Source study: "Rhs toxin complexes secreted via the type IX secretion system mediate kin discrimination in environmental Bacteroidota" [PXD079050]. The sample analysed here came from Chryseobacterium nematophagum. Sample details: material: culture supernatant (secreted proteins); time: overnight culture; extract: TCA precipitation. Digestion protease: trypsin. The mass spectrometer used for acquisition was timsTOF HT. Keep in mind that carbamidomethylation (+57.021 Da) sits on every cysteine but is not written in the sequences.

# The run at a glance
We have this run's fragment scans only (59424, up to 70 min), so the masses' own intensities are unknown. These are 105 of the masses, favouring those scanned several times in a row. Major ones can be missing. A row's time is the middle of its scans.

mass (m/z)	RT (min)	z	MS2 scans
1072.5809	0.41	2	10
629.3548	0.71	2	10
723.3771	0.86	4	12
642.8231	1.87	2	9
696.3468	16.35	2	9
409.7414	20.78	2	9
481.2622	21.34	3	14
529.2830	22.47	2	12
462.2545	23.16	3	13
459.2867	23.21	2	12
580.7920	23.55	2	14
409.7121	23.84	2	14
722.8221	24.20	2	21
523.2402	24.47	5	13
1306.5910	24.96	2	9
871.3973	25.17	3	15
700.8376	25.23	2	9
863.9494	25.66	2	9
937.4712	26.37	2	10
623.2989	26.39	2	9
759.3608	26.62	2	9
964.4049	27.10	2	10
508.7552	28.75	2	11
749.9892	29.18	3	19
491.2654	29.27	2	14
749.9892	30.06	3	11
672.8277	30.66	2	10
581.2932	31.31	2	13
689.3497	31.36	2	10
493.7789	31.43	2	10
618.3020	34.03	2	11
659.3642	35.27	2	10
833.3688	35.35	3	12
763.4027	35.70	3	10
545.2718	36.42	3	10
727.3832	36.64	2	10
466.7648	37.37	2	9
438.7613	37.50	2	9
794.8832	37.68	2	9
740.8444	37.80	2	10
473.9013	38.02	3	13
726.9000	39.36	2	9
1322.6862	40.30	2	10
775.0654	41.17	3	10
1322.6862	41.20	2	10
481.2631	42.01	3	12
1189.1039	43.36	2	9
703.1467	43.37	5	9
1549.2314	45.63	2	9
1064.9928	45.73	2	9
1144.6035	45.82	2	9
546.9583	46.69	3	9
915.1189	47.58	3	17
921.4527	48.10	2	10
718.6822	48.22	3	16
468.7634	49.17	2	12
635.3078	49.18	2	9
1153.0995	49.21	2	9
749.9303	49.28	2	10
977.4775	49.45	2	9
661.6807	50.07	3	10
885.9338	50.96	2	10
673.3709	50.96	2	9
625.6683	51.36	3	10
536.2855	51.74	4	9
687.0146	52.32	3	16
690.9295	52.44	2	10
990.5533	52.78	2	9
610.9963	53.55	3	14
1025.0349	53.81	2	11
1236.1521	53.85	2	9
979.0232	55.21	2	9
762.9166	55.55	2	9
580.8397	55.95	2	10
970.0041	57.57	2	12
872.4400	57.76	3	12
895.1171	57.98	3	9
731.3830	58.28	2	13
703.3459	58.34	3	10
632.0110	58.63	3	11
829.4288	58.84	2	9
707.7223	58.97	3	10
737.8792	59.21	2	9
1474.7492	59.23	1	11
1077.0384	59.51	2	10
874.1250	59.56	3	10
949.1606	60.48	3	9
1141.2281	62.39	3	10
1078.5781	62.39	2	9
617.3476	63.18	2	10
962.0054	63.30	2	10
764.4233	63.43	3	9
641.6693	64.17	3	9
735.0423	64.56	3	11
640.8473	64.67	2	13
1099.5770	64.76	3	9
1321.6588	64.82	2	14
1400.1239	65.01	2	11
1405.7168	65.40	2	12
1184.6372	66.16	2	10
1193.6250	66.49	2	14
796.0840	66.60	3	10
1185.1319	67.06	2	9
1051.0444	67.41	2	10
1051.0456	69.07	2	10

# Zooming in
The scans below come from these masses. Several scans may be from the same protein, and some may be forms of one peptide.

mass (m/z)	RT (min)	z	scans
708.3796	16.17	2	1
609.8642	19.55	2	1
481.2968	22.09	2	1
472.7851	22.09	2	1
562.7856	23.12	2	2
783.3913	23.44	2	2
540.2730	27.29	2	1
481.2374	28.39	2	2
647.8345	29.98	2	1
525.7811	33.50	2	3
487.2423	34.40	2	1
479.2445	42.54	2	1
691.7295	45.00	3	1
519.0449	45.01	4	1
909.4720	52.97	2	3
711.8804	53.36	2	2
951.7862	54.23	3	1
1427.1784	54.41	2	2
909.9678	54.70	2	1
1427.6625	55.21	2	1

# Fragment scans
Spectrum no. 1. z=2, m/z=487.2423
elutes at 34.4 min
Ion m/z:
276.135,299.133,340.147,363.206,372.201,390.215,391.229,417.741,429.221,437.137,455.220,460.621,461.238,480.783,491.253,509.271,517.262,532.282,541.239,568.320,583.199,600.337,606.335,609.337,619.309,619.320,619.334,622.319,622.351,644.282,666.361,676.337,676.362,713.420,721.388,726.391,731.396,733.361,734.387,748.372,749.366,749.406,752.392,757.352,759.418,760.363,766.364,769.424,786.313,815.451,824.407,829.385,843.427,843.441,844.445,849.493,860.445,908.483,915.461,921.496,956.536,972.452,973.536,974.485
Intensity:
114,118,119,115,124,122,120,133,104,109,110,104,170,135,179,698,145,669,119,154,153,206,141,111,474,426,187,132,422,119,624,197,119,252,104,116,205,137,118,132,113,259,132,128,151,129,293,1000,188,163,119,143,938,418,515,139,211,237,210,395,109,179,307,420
Proposed sequence: GM(ox)FIFNTK
ID confidence: probable, 90%
Fragment matches: y4-H2O+ 491.253; y4+ 509.271; y5+ 622.351; y6-NH3+ 752.392; y6+ 769.424

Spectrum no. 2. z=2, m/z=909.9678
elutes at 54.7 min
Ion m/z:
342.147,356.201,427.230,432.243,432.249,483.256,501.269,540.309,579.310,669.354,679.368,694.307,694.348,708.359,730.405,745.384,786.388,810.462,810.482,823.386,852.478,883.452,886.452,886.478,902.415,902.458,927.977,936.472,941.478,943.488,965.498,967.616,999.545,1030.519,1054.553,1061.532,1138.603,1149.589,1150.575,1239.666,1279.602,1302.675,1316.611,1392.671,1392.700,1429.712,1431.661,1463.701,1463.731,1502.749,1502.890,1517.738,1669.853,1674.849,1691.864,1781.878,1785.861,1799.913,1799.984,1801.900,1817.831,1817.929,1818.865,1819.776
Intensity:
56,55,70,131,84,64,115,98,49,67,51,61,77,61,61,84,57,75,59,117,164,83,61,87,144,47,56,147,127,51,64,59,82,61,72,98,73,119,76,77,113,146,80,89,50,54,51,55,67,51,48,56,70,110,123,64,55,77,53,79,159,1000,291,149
Proposed sequence: AANVALEN(deam)VLEDFPSTK
ID confidence: probable, 95%
Fragment matches: b5+ 427.230; y4+ 432.243; b6+ 540.309; y5+ 579.310; b7+ 669.354; y6+ 694.348; y7+ 823.386; b9+ 883.452; y8+ 936.472; y10+ 1150.575; y11+ 1279.602; y12+ 1392.700; y13+ 1463.731

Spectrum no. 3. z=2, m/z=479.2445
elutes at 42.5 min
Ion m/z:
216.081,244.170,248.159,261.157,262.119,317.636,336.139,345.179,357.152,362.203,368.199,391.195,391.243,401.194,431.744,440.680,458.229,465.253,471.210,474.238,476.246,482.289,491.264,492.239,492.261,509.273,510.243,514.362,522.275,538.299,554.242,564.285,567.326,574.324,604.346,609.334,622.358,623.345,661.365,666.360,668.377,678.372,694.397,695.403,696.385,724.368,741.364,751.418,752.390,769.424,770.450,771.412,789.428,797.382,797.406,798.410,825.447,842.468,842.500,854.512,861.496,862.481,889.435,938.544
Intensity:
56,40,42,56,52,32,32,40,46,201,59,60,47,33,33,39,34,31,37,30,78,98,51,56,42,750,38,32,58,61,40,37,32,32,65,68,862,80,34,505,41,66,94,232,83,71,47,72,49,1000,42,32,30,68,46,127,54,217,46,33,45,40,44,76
Against scan 1, the neutral mass is about 16.00 Da lighter. The peaks in common include scan 1's y4+, y5+ and y6+.
Proposed sequence: GMFIFNTK
ID confidence: secure, 99%
Fragment matches: y2+ 248.159; int(FN) 262.119; b3+ 336.139; y3-NH3+ 345.179; y3+ 362.203; y4-H2O+ 491.264; y4-NH3+ 492.239; y4+ 509.273; int(FIFN) 522.275; y5-H2O+ 604.346; y5+ 622.358; y6-H2O+ 751.418; y6-NH3+ 752.390; y6+ 769.424

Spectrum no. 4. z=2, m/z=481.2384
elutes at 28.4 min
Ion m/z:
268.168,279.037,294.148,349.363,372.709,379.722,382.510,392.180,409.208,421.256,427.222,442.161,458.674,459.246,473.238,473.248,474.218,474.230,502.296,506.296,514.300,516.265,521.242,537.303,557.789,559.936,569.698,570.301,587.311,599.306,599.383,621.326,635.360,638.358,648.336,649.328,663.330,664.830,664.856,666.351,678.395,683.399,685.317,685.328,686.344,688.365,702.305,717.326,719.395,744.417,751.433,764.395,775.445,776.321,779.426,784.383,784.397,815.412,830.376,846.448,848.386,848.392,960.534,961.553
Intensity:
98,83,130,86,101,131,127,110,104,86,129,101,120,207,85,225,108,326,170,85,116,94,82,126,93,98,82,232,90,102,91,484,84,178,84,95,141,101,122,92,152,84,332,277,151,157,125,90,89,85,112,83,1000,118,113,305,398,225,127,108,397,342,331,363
Proposed sequence: IYDYIM(ox)K
ID confidence: probable, 90%
Fragment matches: y2+ 294.148; b3+ 392.180; y4-CH4SO+ 506.296; y4+ 570.301; y5-CH4SO+ 621.326; y5+ 685.328; y6-CH4SO+ 784.383; y6-H2O+ 830.376; y6+ 848.386

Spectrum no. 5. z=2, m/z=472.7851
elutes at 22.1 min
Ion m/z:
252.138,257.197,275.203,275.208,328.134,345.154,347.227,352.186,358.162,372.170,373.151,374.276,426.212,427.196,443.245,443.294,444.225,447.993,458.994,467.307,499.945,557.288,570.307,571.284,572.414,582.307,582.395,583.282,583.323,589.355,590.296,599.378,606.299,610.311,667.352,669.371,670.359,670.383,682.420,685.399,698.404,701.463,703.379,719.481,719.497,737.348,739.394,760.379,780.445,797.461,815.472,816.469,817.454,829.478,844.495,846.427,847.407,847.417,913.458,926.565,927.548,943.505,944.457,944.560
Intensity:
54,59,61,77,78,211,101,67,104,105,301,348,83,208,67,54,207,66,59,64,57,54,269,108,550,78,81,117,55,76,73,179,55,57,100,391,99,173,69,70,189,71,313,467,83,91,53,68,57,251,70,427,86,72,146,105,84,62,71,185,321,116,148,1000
Proposed sequence: (pyro)-QNFVVVKK
ID confidence: probable, 95%
Fragment matches: y2-H2O+ 257.197; y2+ 275.208; a3+ 345.154; b3+ 373.151; y3+ 374.276; b5+ 571.284; y5+ 572.414; b6+ 670.359; y6+ 719.481; b7-H2O+ 780.445; p+ 944.560

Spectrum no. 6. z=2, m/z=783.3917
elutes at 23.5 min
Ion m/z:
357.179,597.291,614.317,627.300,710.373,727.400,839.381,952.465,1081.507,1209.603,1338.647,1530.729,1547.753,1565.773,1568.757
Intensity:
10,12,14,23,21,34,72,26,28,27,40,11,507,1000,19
Proposed sequence: QVEKELPDTEYSK
ID confidence: secure, 99%
Fragment matches: b3+ 357.179; b5-NH3+ 597.291; b5+ 614.317; y5+ 627.300; b6-NH3+ 710.373; b6+ 727.400; y7+ 839.381; y8+ 952.465; y9+ 1081.507; y10+ 1209.603; y11+ 1338.647; p+ 1565.773

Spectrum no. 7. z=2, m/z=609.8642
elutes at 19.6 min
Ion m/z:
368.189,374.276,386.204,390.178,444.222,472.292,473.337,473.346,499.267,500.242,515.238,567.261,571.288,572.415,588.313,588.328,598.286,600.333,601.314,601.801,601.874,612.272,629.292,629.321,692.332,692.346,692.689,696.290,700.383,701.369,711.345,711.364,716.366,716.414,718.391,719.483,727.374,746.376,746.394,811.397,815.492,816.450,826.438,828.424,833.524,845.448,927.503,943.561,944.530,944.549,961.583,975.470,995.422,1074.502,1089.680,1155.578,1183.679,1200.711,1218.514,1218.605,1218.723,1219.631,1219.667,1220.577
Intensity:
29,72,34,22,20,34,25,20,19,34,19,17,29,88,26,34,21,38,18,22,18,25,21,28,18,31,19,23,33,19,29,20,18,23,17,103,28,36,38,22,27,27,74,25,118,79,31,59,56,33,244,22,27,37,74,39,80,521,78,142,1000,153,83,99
Against scan 5, the neutral mass is about 274.16 Da heavier. The peaks in common include that scan's y3+, y5+ and y6+. Moved by the same mass: that scan's b5+ to 845.448 (b7+ here), b6+ to 944.530 (b8+ here).
Proposed sequence: EKQNFVVVKK
ID confidence: secure, 99%
Fragment matches: b3-H2O+ 368.189; y3+ 374.276; b3+ 386.204; int(QNF) 390.178; y4+ 473.346; b4+ 500.242; y5+ 572.415; a6+ 718.391; y6+ 719.483; b6+ 746.376; b7-NH3+ 828.424; y7+ 833.524; b7+ 845.448; b8-NH3+ 927.503; b8+ 944.530; y8-NH3+ 944.549; y8+ 961.583; y9+ 1089.680; p+ 1218.723

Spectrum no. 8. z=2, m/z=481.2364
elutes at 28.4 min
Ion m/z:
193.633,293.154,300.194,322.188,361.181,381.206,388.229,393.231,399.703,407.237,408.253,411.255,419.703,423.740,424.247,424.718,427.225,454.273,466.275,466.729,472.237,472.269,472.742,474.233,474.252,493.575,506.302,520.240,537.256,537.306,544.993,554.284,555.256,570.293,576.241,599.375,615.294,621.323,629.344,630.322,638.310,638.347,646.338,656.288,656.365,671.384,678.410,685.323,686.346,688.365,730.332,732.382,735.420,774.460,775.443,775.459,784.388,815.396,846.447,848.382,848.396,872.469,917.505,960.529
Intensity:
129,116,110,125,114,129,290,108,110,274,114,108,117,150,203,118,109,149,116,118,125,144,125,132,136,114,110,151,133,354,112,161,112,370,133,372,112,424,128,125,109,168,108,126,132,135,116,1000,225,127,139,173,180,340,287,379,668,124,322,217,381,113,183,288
The same precursor as scan 4 and at about the same time. The peaks in common include that scan's y4+, y5+ and y6+.
Proposed sequence: IYDYIM(ox)K
ID confidence: probable, 95%
Fragment matches: y3+ 407.237; p-H2O++ 472.237; p-H2O++ M+1 472.742; y4-CH4SO+ 506.302; b4+ 555.256; y4+ 570.293; y5-CH4SO+ 621.323; y5+ 685.323; y6-CH4SO+ 784.388; y6+ 848.382

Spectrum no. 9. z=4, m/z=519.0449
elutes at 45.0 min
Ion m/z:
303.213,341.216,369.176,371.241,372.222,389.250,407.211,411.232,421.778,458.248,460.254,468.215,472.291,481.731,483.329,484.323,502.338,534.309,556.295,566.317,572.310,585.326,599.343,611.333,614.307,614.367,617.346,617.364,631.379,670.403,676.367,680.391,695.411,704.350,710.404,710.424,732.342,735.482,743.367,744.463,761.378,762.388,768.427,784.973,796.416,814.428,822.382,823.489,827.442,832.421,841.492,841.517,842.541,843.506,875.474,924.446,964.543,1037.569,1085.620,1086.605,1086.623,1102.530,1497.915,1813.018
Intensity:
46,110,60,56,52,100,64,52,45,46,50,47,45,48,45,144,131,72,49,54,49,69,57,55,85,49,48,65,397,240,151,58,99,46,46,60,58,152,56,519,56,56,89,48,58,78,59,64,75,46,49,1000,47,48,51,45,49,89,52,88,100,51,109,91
Proposed sequence: IFDEAGKLISSAPLEINKK
ID confidence: secure, 99%
Fragment matches: y3-H2O+ 371.241; y3-NH3+ 372.222; y3+ 389.250; y4-H2O+ 484.323; y4+ 502.338; b11-H2O++ 572.310; y5+ 631.379; int(PLEINK) 695.411; b7-H2O+ 743.367; y6+ 744.463; b7+ 761.378; y15++ 784.973; y7-H2O+ 823.489; y7+ 841.517; y10+ 1086.623; y14+ 1497.915; y17+ 1813.018

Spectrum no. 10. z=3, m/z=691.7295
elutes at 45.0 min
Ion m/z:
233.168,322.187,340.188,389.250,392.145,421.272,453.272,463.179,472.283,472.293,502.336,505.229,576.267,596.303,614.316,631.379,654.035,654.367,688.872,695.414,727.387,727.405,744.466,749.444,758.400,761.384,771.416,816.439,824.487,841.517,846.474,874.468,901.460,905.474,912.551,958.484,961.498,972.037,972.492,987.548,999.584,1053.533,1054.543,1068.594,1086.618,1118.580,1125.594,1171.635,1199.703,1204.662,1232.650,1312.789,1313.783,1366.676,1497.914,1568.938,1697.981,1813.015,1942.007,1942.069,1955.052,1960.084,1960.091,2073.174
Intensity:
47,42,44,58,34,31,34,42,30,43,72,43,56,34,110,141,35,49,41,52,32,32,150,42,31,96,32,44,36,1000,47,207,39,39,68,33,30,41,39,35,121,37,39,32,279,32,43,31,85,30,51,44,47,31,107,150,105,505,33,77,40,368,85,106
The same neutral mass as scan 9, at another charge and at about the same time. The peaks in common include scan 9's y3+, y4+, y5+, y6+, y7+, y10+, y14+ and y17+.
Proposed sequence: IFDEAGKLISSAPLEINKK
ID confidence: secure, 99%
Fragment matches: a2+ 233.168; int(PLE) 340.188; y3+ 389.250; int(FDE) 392.145; int(PLEI) 453.272; y4+ 502.336; b4+ 505.229; b5+ 576.267; y5+ 631.379; y18+++ 654.035; y18+++ M+1 654.367; int(PLEINK) 695.414; y6+ 744.466; b7+ 761.384; y7-NH3+ 824.487; y7+ 841.517; a8+ 846.474; b8+ 874.468; y8+ 912.551; y18-NH3++ 972.037; b9+ 987.548; y9+ 999.584; y10-H2O+ 1068.594; y10+ 1086.618; y11+ 1199.703; a12+ 1204.662; b12+ 1232.650; y12+ 1312.789; y12+ M+1 1313.783; y14+ 1497.914; y15+ 1568.938; y16+ 1697.981; y17+ 1813.015; y18-H2O+ 1942.069; y18+ 1960.084; p+ 2073.174

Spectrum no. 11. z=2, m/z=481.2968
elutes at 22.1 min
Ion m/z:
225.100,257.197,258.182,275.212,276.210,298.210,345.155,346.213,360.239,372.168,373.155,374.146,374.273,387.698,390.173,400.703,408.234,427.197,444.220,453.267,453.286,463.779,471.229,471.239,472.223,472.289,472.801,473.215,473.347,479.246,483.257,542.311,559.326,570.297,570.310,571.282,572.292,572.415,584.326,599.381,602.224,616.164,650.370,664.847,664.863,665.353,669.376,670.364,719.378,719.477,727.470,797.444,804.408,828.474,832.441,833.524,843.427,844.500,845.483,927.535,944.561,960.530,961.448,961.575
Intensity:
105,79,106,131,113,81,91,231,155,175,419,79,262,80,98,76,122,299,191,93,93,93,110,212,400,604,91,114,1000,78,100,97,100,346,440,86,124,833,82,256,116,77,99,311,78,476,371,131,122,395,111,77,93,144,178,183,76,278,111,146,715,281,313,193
Relative to scan 5, this peptide measures about 17.02 Da heavier. Recurring here: scan 5's y2+, y3+, y5+ and y6+. Shifted by that mass: scan 5's b3+ to 390.173.
Proposed sequence: QNFVVVKK
ID confidence: secure, 99%
Fragment matches: b2-H2O+ 225.100; y2-H2O+ 257.197; y2-NH3+ 258.182; y2+ 275.212; int(VVV) 298.210; int(FVV) 346.213; y6++ 360.239; b3-H2O+ 372.168; b3-NH3+ 373.155; y3+ 374.273; b3+ 390.173; b4-H2O+ 471.239; b4-NH3+ 472.223; p-H2O++ 472.289; y4+ 473.347; b5-H2O+ 570.310; b5-NH3+ 571.282; y5+ 572.415; b6-H2O+ 669.376; b6-NH3+ 670.364; y6+ 719.477; y7+ 833.524; p+ 961.575

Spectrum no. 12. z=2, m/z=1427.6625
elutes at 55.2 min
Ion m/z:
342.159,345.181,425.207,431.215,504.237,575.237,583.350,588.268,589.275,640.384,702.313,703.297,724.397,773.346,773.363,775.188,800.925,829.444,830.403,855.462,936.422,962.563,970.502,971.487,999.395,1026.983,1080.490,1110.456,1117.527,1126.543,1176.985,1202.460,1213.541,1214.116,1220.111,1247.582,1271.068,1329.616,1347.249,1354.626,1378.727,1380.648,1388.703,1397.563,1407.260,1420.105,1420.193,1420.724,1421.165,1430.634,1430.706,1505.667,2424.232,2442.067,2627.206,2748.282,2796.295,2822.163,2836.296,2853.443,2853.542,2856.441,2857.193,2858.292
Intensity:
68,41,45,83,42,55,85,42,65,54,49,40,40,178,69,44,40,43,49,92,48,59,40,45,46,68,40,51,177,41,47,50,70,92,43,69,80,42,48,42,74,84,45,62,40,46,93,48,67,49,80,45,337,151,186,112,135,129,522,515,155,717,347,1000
Proposed sequence: LAN(deam)LVAGTDDFPNVGFNTAYANYYDK
ID confidence: favoured, 75%
Alternatives: something else [outside chance, 25%]
Fragment matches: y3+ 425.207; b6+ 583.350; y4+ 588.268; y5+ 702.313; b8-NH3+ 724.397; y6+ 773.346; y7+ 936.422; b10+ 971.487; b13+ 1329.616; y22+ 2442.067

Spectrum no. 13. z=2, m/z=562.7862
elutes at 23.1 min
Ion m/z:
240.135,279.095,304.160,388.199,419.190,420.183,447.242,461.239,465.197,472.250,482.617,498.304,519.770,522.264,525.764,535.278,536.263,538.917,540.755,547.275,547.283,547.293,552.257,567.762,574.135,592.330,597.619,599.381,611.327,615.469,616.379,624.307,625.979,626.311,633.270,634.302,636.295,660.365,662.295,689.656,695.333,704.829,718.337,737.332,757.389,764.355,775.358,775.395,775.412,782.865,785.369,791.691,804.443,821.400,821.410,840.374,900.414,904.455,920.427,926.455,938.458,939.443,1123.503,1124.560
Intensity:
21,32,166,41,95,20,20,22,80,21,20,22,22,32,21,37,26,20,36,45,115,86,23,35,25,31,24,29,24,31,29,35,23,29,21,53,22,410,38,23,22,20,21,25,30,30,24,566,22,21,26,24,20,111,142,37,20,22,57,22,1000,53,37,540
Proposed sequence: SVYDLKDER
ID confidence: secure, 99%
Fragment matches: int(YD) 279.095; y2+ 304.160; y6++ 388.199; y3+ 419.190; b4+ 465.197; y4+ 547.283; y5+ 660.365; y6-H2O+ 757.389; y6+ 775.395; b7+ 821.400; y7+ 938.458; p+ 1124.560

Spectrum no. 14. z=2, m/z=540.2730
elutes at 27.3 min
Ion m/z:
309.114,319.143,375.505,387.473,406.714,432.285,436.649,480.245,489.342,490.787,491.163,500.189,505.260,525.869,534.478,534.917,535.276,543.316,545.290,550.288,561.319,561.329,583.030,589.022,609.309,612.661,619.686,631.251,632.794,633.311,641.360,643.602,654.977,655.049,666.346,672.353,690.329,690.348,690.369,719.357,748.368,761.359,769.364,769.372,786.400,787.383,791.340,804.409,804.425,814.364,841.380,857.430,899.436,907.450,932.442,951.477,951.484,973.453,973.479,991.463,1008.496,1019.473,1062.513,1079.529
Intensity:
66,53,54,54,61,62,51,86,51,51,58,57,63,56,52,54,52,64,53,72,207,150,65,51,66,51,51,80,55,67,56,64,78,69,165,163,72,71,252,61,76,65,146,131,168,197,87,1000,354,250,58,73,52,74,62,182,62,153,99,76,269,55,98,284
Proposed sequence: AGFNEELATK
ID confidence: secure, 99%
Fragment matches: int(GFN) 319.143; y4+ 432.285; y5-H2O+ 543.316; y5+ 561.329; y6-H2O+ 672.353; y6+ 690.369; b7+ 761.359; y7-H2O+ 786.400; y7-NH3+ 787.383; y7+ 804.409; b8-H2O+ 814.364; y8+ 951.477; y9-NH3+ 991.463; y9+ 1008.496

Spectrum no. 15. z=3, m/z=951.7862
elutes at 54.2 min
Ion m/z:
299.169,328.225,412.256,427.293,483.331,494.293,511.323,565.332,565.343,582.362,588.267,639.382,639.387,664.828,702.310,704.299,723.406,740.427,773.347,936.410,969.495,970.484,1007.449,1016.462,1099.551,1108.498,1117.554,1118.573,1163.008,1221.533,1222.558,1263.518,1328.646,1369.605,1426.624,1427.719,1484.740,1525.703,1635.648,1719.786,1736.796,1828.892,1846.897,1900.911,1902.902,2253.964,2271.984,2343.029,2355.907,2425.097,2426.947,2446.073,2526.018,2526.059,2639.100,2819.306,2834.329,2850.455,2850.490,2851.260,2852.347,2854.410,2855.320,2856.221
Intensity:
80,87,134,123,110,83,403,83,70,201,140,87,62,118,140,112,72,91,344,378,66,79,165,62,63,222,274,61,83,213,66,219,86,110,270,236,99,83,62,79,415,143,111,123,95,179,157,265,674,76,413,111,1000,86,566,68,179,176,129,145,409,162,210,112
Proposed sequence: LANLVAGTDDFPNVGFNTAYANYYDK
ID confidence: secure, 99%
Fragment matches: b3+ 299.169; b4+ 412.256; a5+ 483.331; b5-NH3+ 494.293; b5+ 511.323; b6-NH3+ 565.332; b6+ 582.362; y4+ 588.267; b7+ 639.382; y5+ 702.310; b8-NH3+ 723.406; b8+ 740.427; y6+ 773.347; y7+ 936.410; b10+ 970.484; y8+ 1007.449; b11-H2O+ 1099.551; y9+ 1108.498; b11+ 1117.554; y21-H2O++ 1163.008; b13+ 1328.646; y11+ 1369.605; y12+ 1426.624; b14+ 1427.719; b15+ 1484.740; y13+ 1525.703; y15+ 1736.796; b18-H2O+ 1828.892; b18+ 1846.897; b19-NH3+ 1900.911; y20-H2O+ 2253.964; y20+ 2271.984; y21+ 2343.029

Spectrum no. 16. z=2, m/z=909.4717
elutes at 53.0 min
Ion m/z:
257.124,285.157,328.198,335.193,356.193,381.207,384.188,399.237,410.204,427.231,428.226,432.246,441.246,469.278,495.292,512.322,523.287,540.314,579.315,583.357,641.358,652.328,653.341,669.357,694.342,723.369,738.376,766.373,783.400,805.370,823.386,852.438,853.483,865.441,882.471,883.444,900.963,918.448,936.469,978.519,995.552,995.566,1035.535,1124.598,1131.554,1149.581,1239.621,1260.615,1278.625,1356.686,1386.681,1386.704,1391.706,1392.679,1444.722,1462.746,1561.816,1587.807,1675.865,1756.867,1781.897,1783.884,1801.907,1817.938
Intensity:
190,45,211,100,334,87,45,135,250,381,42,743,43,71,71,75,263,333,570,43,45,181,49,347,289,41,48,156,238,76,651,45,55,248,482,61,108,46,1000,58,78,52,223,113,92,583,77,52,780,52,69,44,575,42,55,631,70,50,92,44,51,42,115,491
Against scan 2, the neutral mass is about 0.99 Da lighter. Shared peaks include that scan's b5+, b6+, b7+, y4+, y5+, y6+, y7+ and y8+. Moved by the same mass: scan 2's b9+ to 882.471, y10+ to 1149.581, y11+ to 1278.625, y12+ to 1391.706, y13+ to 1462.746.
Proposed sequence: AANVALENVLEDFPSTK
ID confidence: secure, 99%
Fragment matches: b3+ 257.124; int(ANV) 285.157; a4+ 328.198; y3+ 335.193; b4+ 356.193; a5+ 399.237; b5-NH3+ 410.204; b5+ 427.231; y4+ 432.246; a6+ 512.322; b6-NH3+ 523.287; b6+ 540.314; y5+ 579.315; a7+ 641.358; b7-NH3+ 652.328; b7+ 669.357; y6+ 694.342; y13-NH3++ 723.369; b8-NH3+ 766.373; b8+ 783.400; y7-H2O+ 805.370; y7+ 823.386; b9-NH3+ 865.441; b9+ 882.471; p-NH3++ 900.963; y8+ 936.469; b10-NH3+ 978.519; b10+ 995.552; y9+ 1035.535; b11+ 1124.598; y10+ 1149.581; b12+ 1239.621; y11-H2O+ 1260.615; y11+ 1278.625; b13+ 1386.681; y12+ 1391.706; y13-H2O+ 1444.722; y13+ 1462.746; y14+ 1561.816; y15+ 1675.865; p+ 1817.938

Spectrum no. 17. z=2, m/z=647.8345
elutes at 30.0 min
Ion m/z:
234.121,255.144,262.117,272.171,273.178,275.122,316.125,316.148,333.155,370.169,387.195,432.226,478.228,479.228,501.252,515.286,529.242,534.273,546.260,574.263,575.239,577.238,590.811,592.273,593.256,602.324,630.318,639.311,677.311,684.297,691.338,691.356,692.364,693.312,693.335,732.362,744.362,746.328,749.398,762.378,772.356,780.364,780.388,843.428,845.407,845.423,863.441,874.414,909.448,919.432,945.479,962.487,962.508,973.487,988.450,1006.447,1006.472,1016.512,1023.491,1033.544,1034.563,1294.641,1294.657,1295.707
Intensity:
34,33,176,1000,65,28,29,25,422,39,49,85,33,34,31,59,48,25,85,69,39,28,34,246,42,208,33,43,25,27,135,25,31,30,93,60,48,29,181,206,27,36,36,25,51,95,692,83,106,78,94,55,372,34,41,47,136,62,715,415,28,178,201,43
Proposed sequence: NFAVNFSKDPR
ID confidence: secure, 99%
Fragment matches: a2+ 234.121; y2-NH3+ 255.144; b2+ 262.117; y2+ 272.171; b3-NH3+ 316.125; b3+ 333.155; y3-NH3+ 370.169; y3+ 387.195; b4+ 432.226; int(FSKD) 478.228; y4+ 515.286; b5-NH3+ 529.242; b5+ 546.260; y10++ 590.811; y5+ 602.324; p-NH3++ 639.311; b6+ 693.335; y6-NH3+ 732.362; y6+ 749.398; b7+ 780.364; y7-H2O+ 845.423; y7+ 863.441; y8-NH3+ 945.479; y8+ 962.508; b9-NH3+ 1006.472; y9-NH3+ 1016.512; b9+ 1023.491; y9+ 1033.544; p+ 1294.657

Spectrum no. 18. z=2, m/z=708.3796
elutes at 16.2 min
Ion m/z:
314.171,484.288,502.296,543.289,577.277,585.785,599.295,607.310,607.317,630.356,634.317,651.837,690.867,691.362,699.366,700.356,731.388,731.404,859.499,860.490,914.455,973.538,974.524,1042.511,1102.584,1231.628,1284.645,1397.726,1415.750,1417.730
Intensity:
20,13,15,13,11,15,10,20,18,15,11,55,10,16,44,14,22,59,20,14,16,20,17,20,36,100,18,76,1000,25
Proposed sequence: LAEQ(deam)NKTQQQVK
ID confidence: uncertain, 55%
Alternatives: LAEQN(deam)KTQQQVK [uncertain, 40%]
The fragments leave the site open.
Fragment matches, taking the likeliest candidate: b3+ 314.171; y4-H2O+ 484.288; y4+ 502.296; y9-NH3++ 543.289; b10-NH3++ 577.277; b10++ 585.785; y10-H2O++ 607.310; y5+ 630.356; y11++ 651.837; p-H2O++ 699.366; y6+ 731.404; y7+ 859.499; b8+ 914.455; y8+ 973.538; b9+ 1042.511; y9+ 1102.584; y10+ 1231.628; y11-H2O+ 1284.645; p+ 1415.750

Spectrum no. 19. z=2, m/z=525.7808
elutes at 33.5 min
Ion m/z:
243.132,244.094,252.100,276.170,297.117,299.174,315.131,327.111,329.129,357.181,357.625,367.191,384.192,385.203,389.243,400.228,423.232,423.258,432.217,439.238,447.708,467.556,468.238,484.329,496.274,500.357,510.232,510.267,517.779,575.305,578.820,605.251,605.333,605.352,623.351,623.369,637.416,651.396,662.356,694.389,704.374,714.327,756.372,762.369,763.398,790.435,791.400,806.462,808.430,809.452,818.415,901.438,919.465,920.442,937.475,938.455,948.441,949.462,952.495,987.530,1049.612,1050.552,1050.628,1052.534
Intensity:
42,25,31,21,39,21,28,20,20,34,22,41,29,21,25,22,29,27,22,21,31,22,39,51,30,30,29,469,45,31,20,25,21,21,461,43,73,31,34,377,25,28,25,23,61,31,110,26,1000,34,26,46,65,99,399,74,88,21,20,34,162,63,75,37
Proposed sequence: IENALSFTR
ID confidence: secure, 99%
Fragment matches: b2+ 243.132; int(EN) 244.094; y2+ 276.170; int(ENA-H2O) 297.117; int(NAL) 299.174; int(ENA) 315.131; b3+ 357.181; y3+ 423.232; y4+ 510.267; y5-H2O+ 605.333; y5+ 623.351; y6+ 694.389; y7-NH3+ 791.400; y7+ 808.430; y8-H2O+ 919.465; y8-NH3+ 920.442; y8+ 937.475; p+ 1050.552

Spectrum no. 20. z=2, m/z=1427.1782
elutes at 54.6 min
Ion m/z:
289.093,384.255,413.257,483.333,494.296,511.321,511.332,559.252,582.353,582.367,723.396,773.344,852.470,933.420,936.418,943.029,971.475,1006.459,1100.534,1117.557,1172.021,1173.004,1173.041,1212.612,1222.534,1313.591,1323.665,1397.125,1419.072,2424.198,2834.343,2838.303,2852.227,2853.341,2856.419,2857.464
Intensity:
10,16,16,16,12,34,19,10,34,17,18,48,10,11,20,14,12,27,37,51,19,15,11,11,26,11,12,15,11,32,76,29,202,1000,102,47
The same neutral mass as scan 15, at another charge and at about the same time. Shared peaks include that scan's b5+, b6+, b11+, y6+ and y7+.
Proposed sequence: LANLVAGTDDFPNVGFNTAYANYYDK
ID confidence: uncertain, 60%
Alternatives: something else [uncertain, 40%]
Fragment matches: a5+ 483.333; b5-NH3+ 494.296; b5+ 511.321; b6+ 582.367; b8-NH3+ 723.396; y6+ 773.344; y16-H2O++ 933.420; y7+ 936.418; b11-NH3+ 1100.534; b11+ 1117.557; y21++ 1172.021; y10+ 1222.534; p+ 2853.341

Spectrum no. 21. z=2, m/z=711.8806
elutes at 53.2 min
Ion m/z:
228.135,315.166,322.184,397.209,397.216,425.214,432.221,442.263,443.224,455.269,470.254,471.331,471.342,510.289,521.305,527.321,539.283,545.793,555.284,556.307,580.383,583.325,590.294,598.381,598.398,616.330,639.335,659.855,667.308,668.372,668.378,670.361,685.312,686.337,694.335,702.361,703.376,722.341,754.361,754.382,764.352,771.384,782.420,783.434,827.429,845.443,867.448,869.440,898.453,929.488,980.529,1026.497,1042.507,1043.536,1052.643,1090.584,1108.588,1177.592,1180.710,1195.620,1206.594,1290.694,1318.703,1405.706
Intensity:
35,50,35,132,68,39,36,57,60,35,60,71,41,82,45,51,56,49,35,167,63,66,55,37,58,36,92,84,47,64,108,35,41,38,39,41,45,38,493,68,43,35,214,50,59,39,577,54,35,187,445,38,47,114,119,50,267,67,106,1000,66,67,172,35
Proposed sequence: NISQLIDELSYK
ID confidence: secure, 99%
Fragment matches: b2+ 228.135; b3+ 315.166; y3+ 397.209; b4-H2O+ 425.214; int(ISQL) 442.263; b4+ 443.224; y4+ 510.289; b5-NH3+ 539.283; y9-H2O++ 545.793; b5+ 556.307; y5+ 639.335; y6+ 754.361; y7+ 867.448; y8+ 980.529; y9-H2O+ 1090.584; y9+ 1108.588; y10+ 1195.620; y11-H2O+ 1290.694

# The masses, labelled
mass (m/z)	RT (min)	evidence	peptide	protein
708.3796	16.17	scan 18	LAEQ(deam)NKTQQQVK (site uncertain)	bamD
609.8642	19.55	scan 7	EKQNFVVVKK	bamD
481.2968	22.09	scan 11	QNFVVVKK	bamD
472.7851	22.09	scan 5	(pyro)-QNFVVVKK	bamD
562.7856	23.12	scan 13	SVYDLKDER	bamD
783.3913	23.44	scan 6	QVEKELPDTEYSK	bamD
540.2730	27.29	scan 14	AGFNEELATK	YCII-related domain-containing protein (A0A3M7LGI5)
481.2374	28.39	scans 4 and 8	IYDYIM(ox)K	bamD
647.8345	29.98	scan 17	NFAVNFSKDPR	bamD
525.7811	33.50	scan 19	IENALSFTR	bamD
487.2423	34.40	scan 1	GM(ox)FIFNTK	YCII-related domain-containing protein (A0A3M7LGI5)
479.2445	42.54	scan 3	GMFIFNTK	YCII-related domain-containing protein (A0A3M7LGI5)
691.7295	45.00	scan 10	IFDEAGKLISSAPLEINKK	T9SS C-terminal target domain-containing protein (A0A3M7L6A9)
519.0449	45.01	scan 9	IFDEAGKLISSAPLEINKK	T9SS C-terminal target domain-containing protein (A0A3M7L6A9)
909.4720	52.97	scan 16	AANVALENVLEDFPSTK	bamD
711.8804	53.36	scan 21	NISQLIDELSYK	bamD
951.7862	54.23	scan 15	LANLVAGTDDFPNVGFNTAYANYYDK	bamD
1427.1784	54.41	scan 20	LANLVAGTDDFPNVGFNTAYANYYDK (uncertain)	bamD, if the peptide is right
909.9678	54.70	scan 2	AANVALEN(deam)VLEDFPSTK	bamD
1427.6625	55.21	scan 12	LAN(deam)LVAGTDDFPNVGFNTAYANYYDK (uncertain)	bamD, if the peptide is right

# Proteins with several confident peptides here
- Scans 1, 3 and 14: 2 peptides of YCII-related domain-containing protein (D1632_03840, A0A3M7LGI5). These scans cover residues 4-13 and 78-85 of its 133 residues.
- Scans 2, 4, 5, 6, 7, 8, 11, 13, 15, 16, 17, 18, 19 and 21: 11 peptides of Type IV secretion system putative lipoprotein virB7 (bamD, A0A3M7LGD4). These scans cover residues 56-81, 92-102, 150-161, 181-197, 202-208, 217-247, 259-268 and 288-299 of its 331 residues. Scans 12 and 20 may belong here too.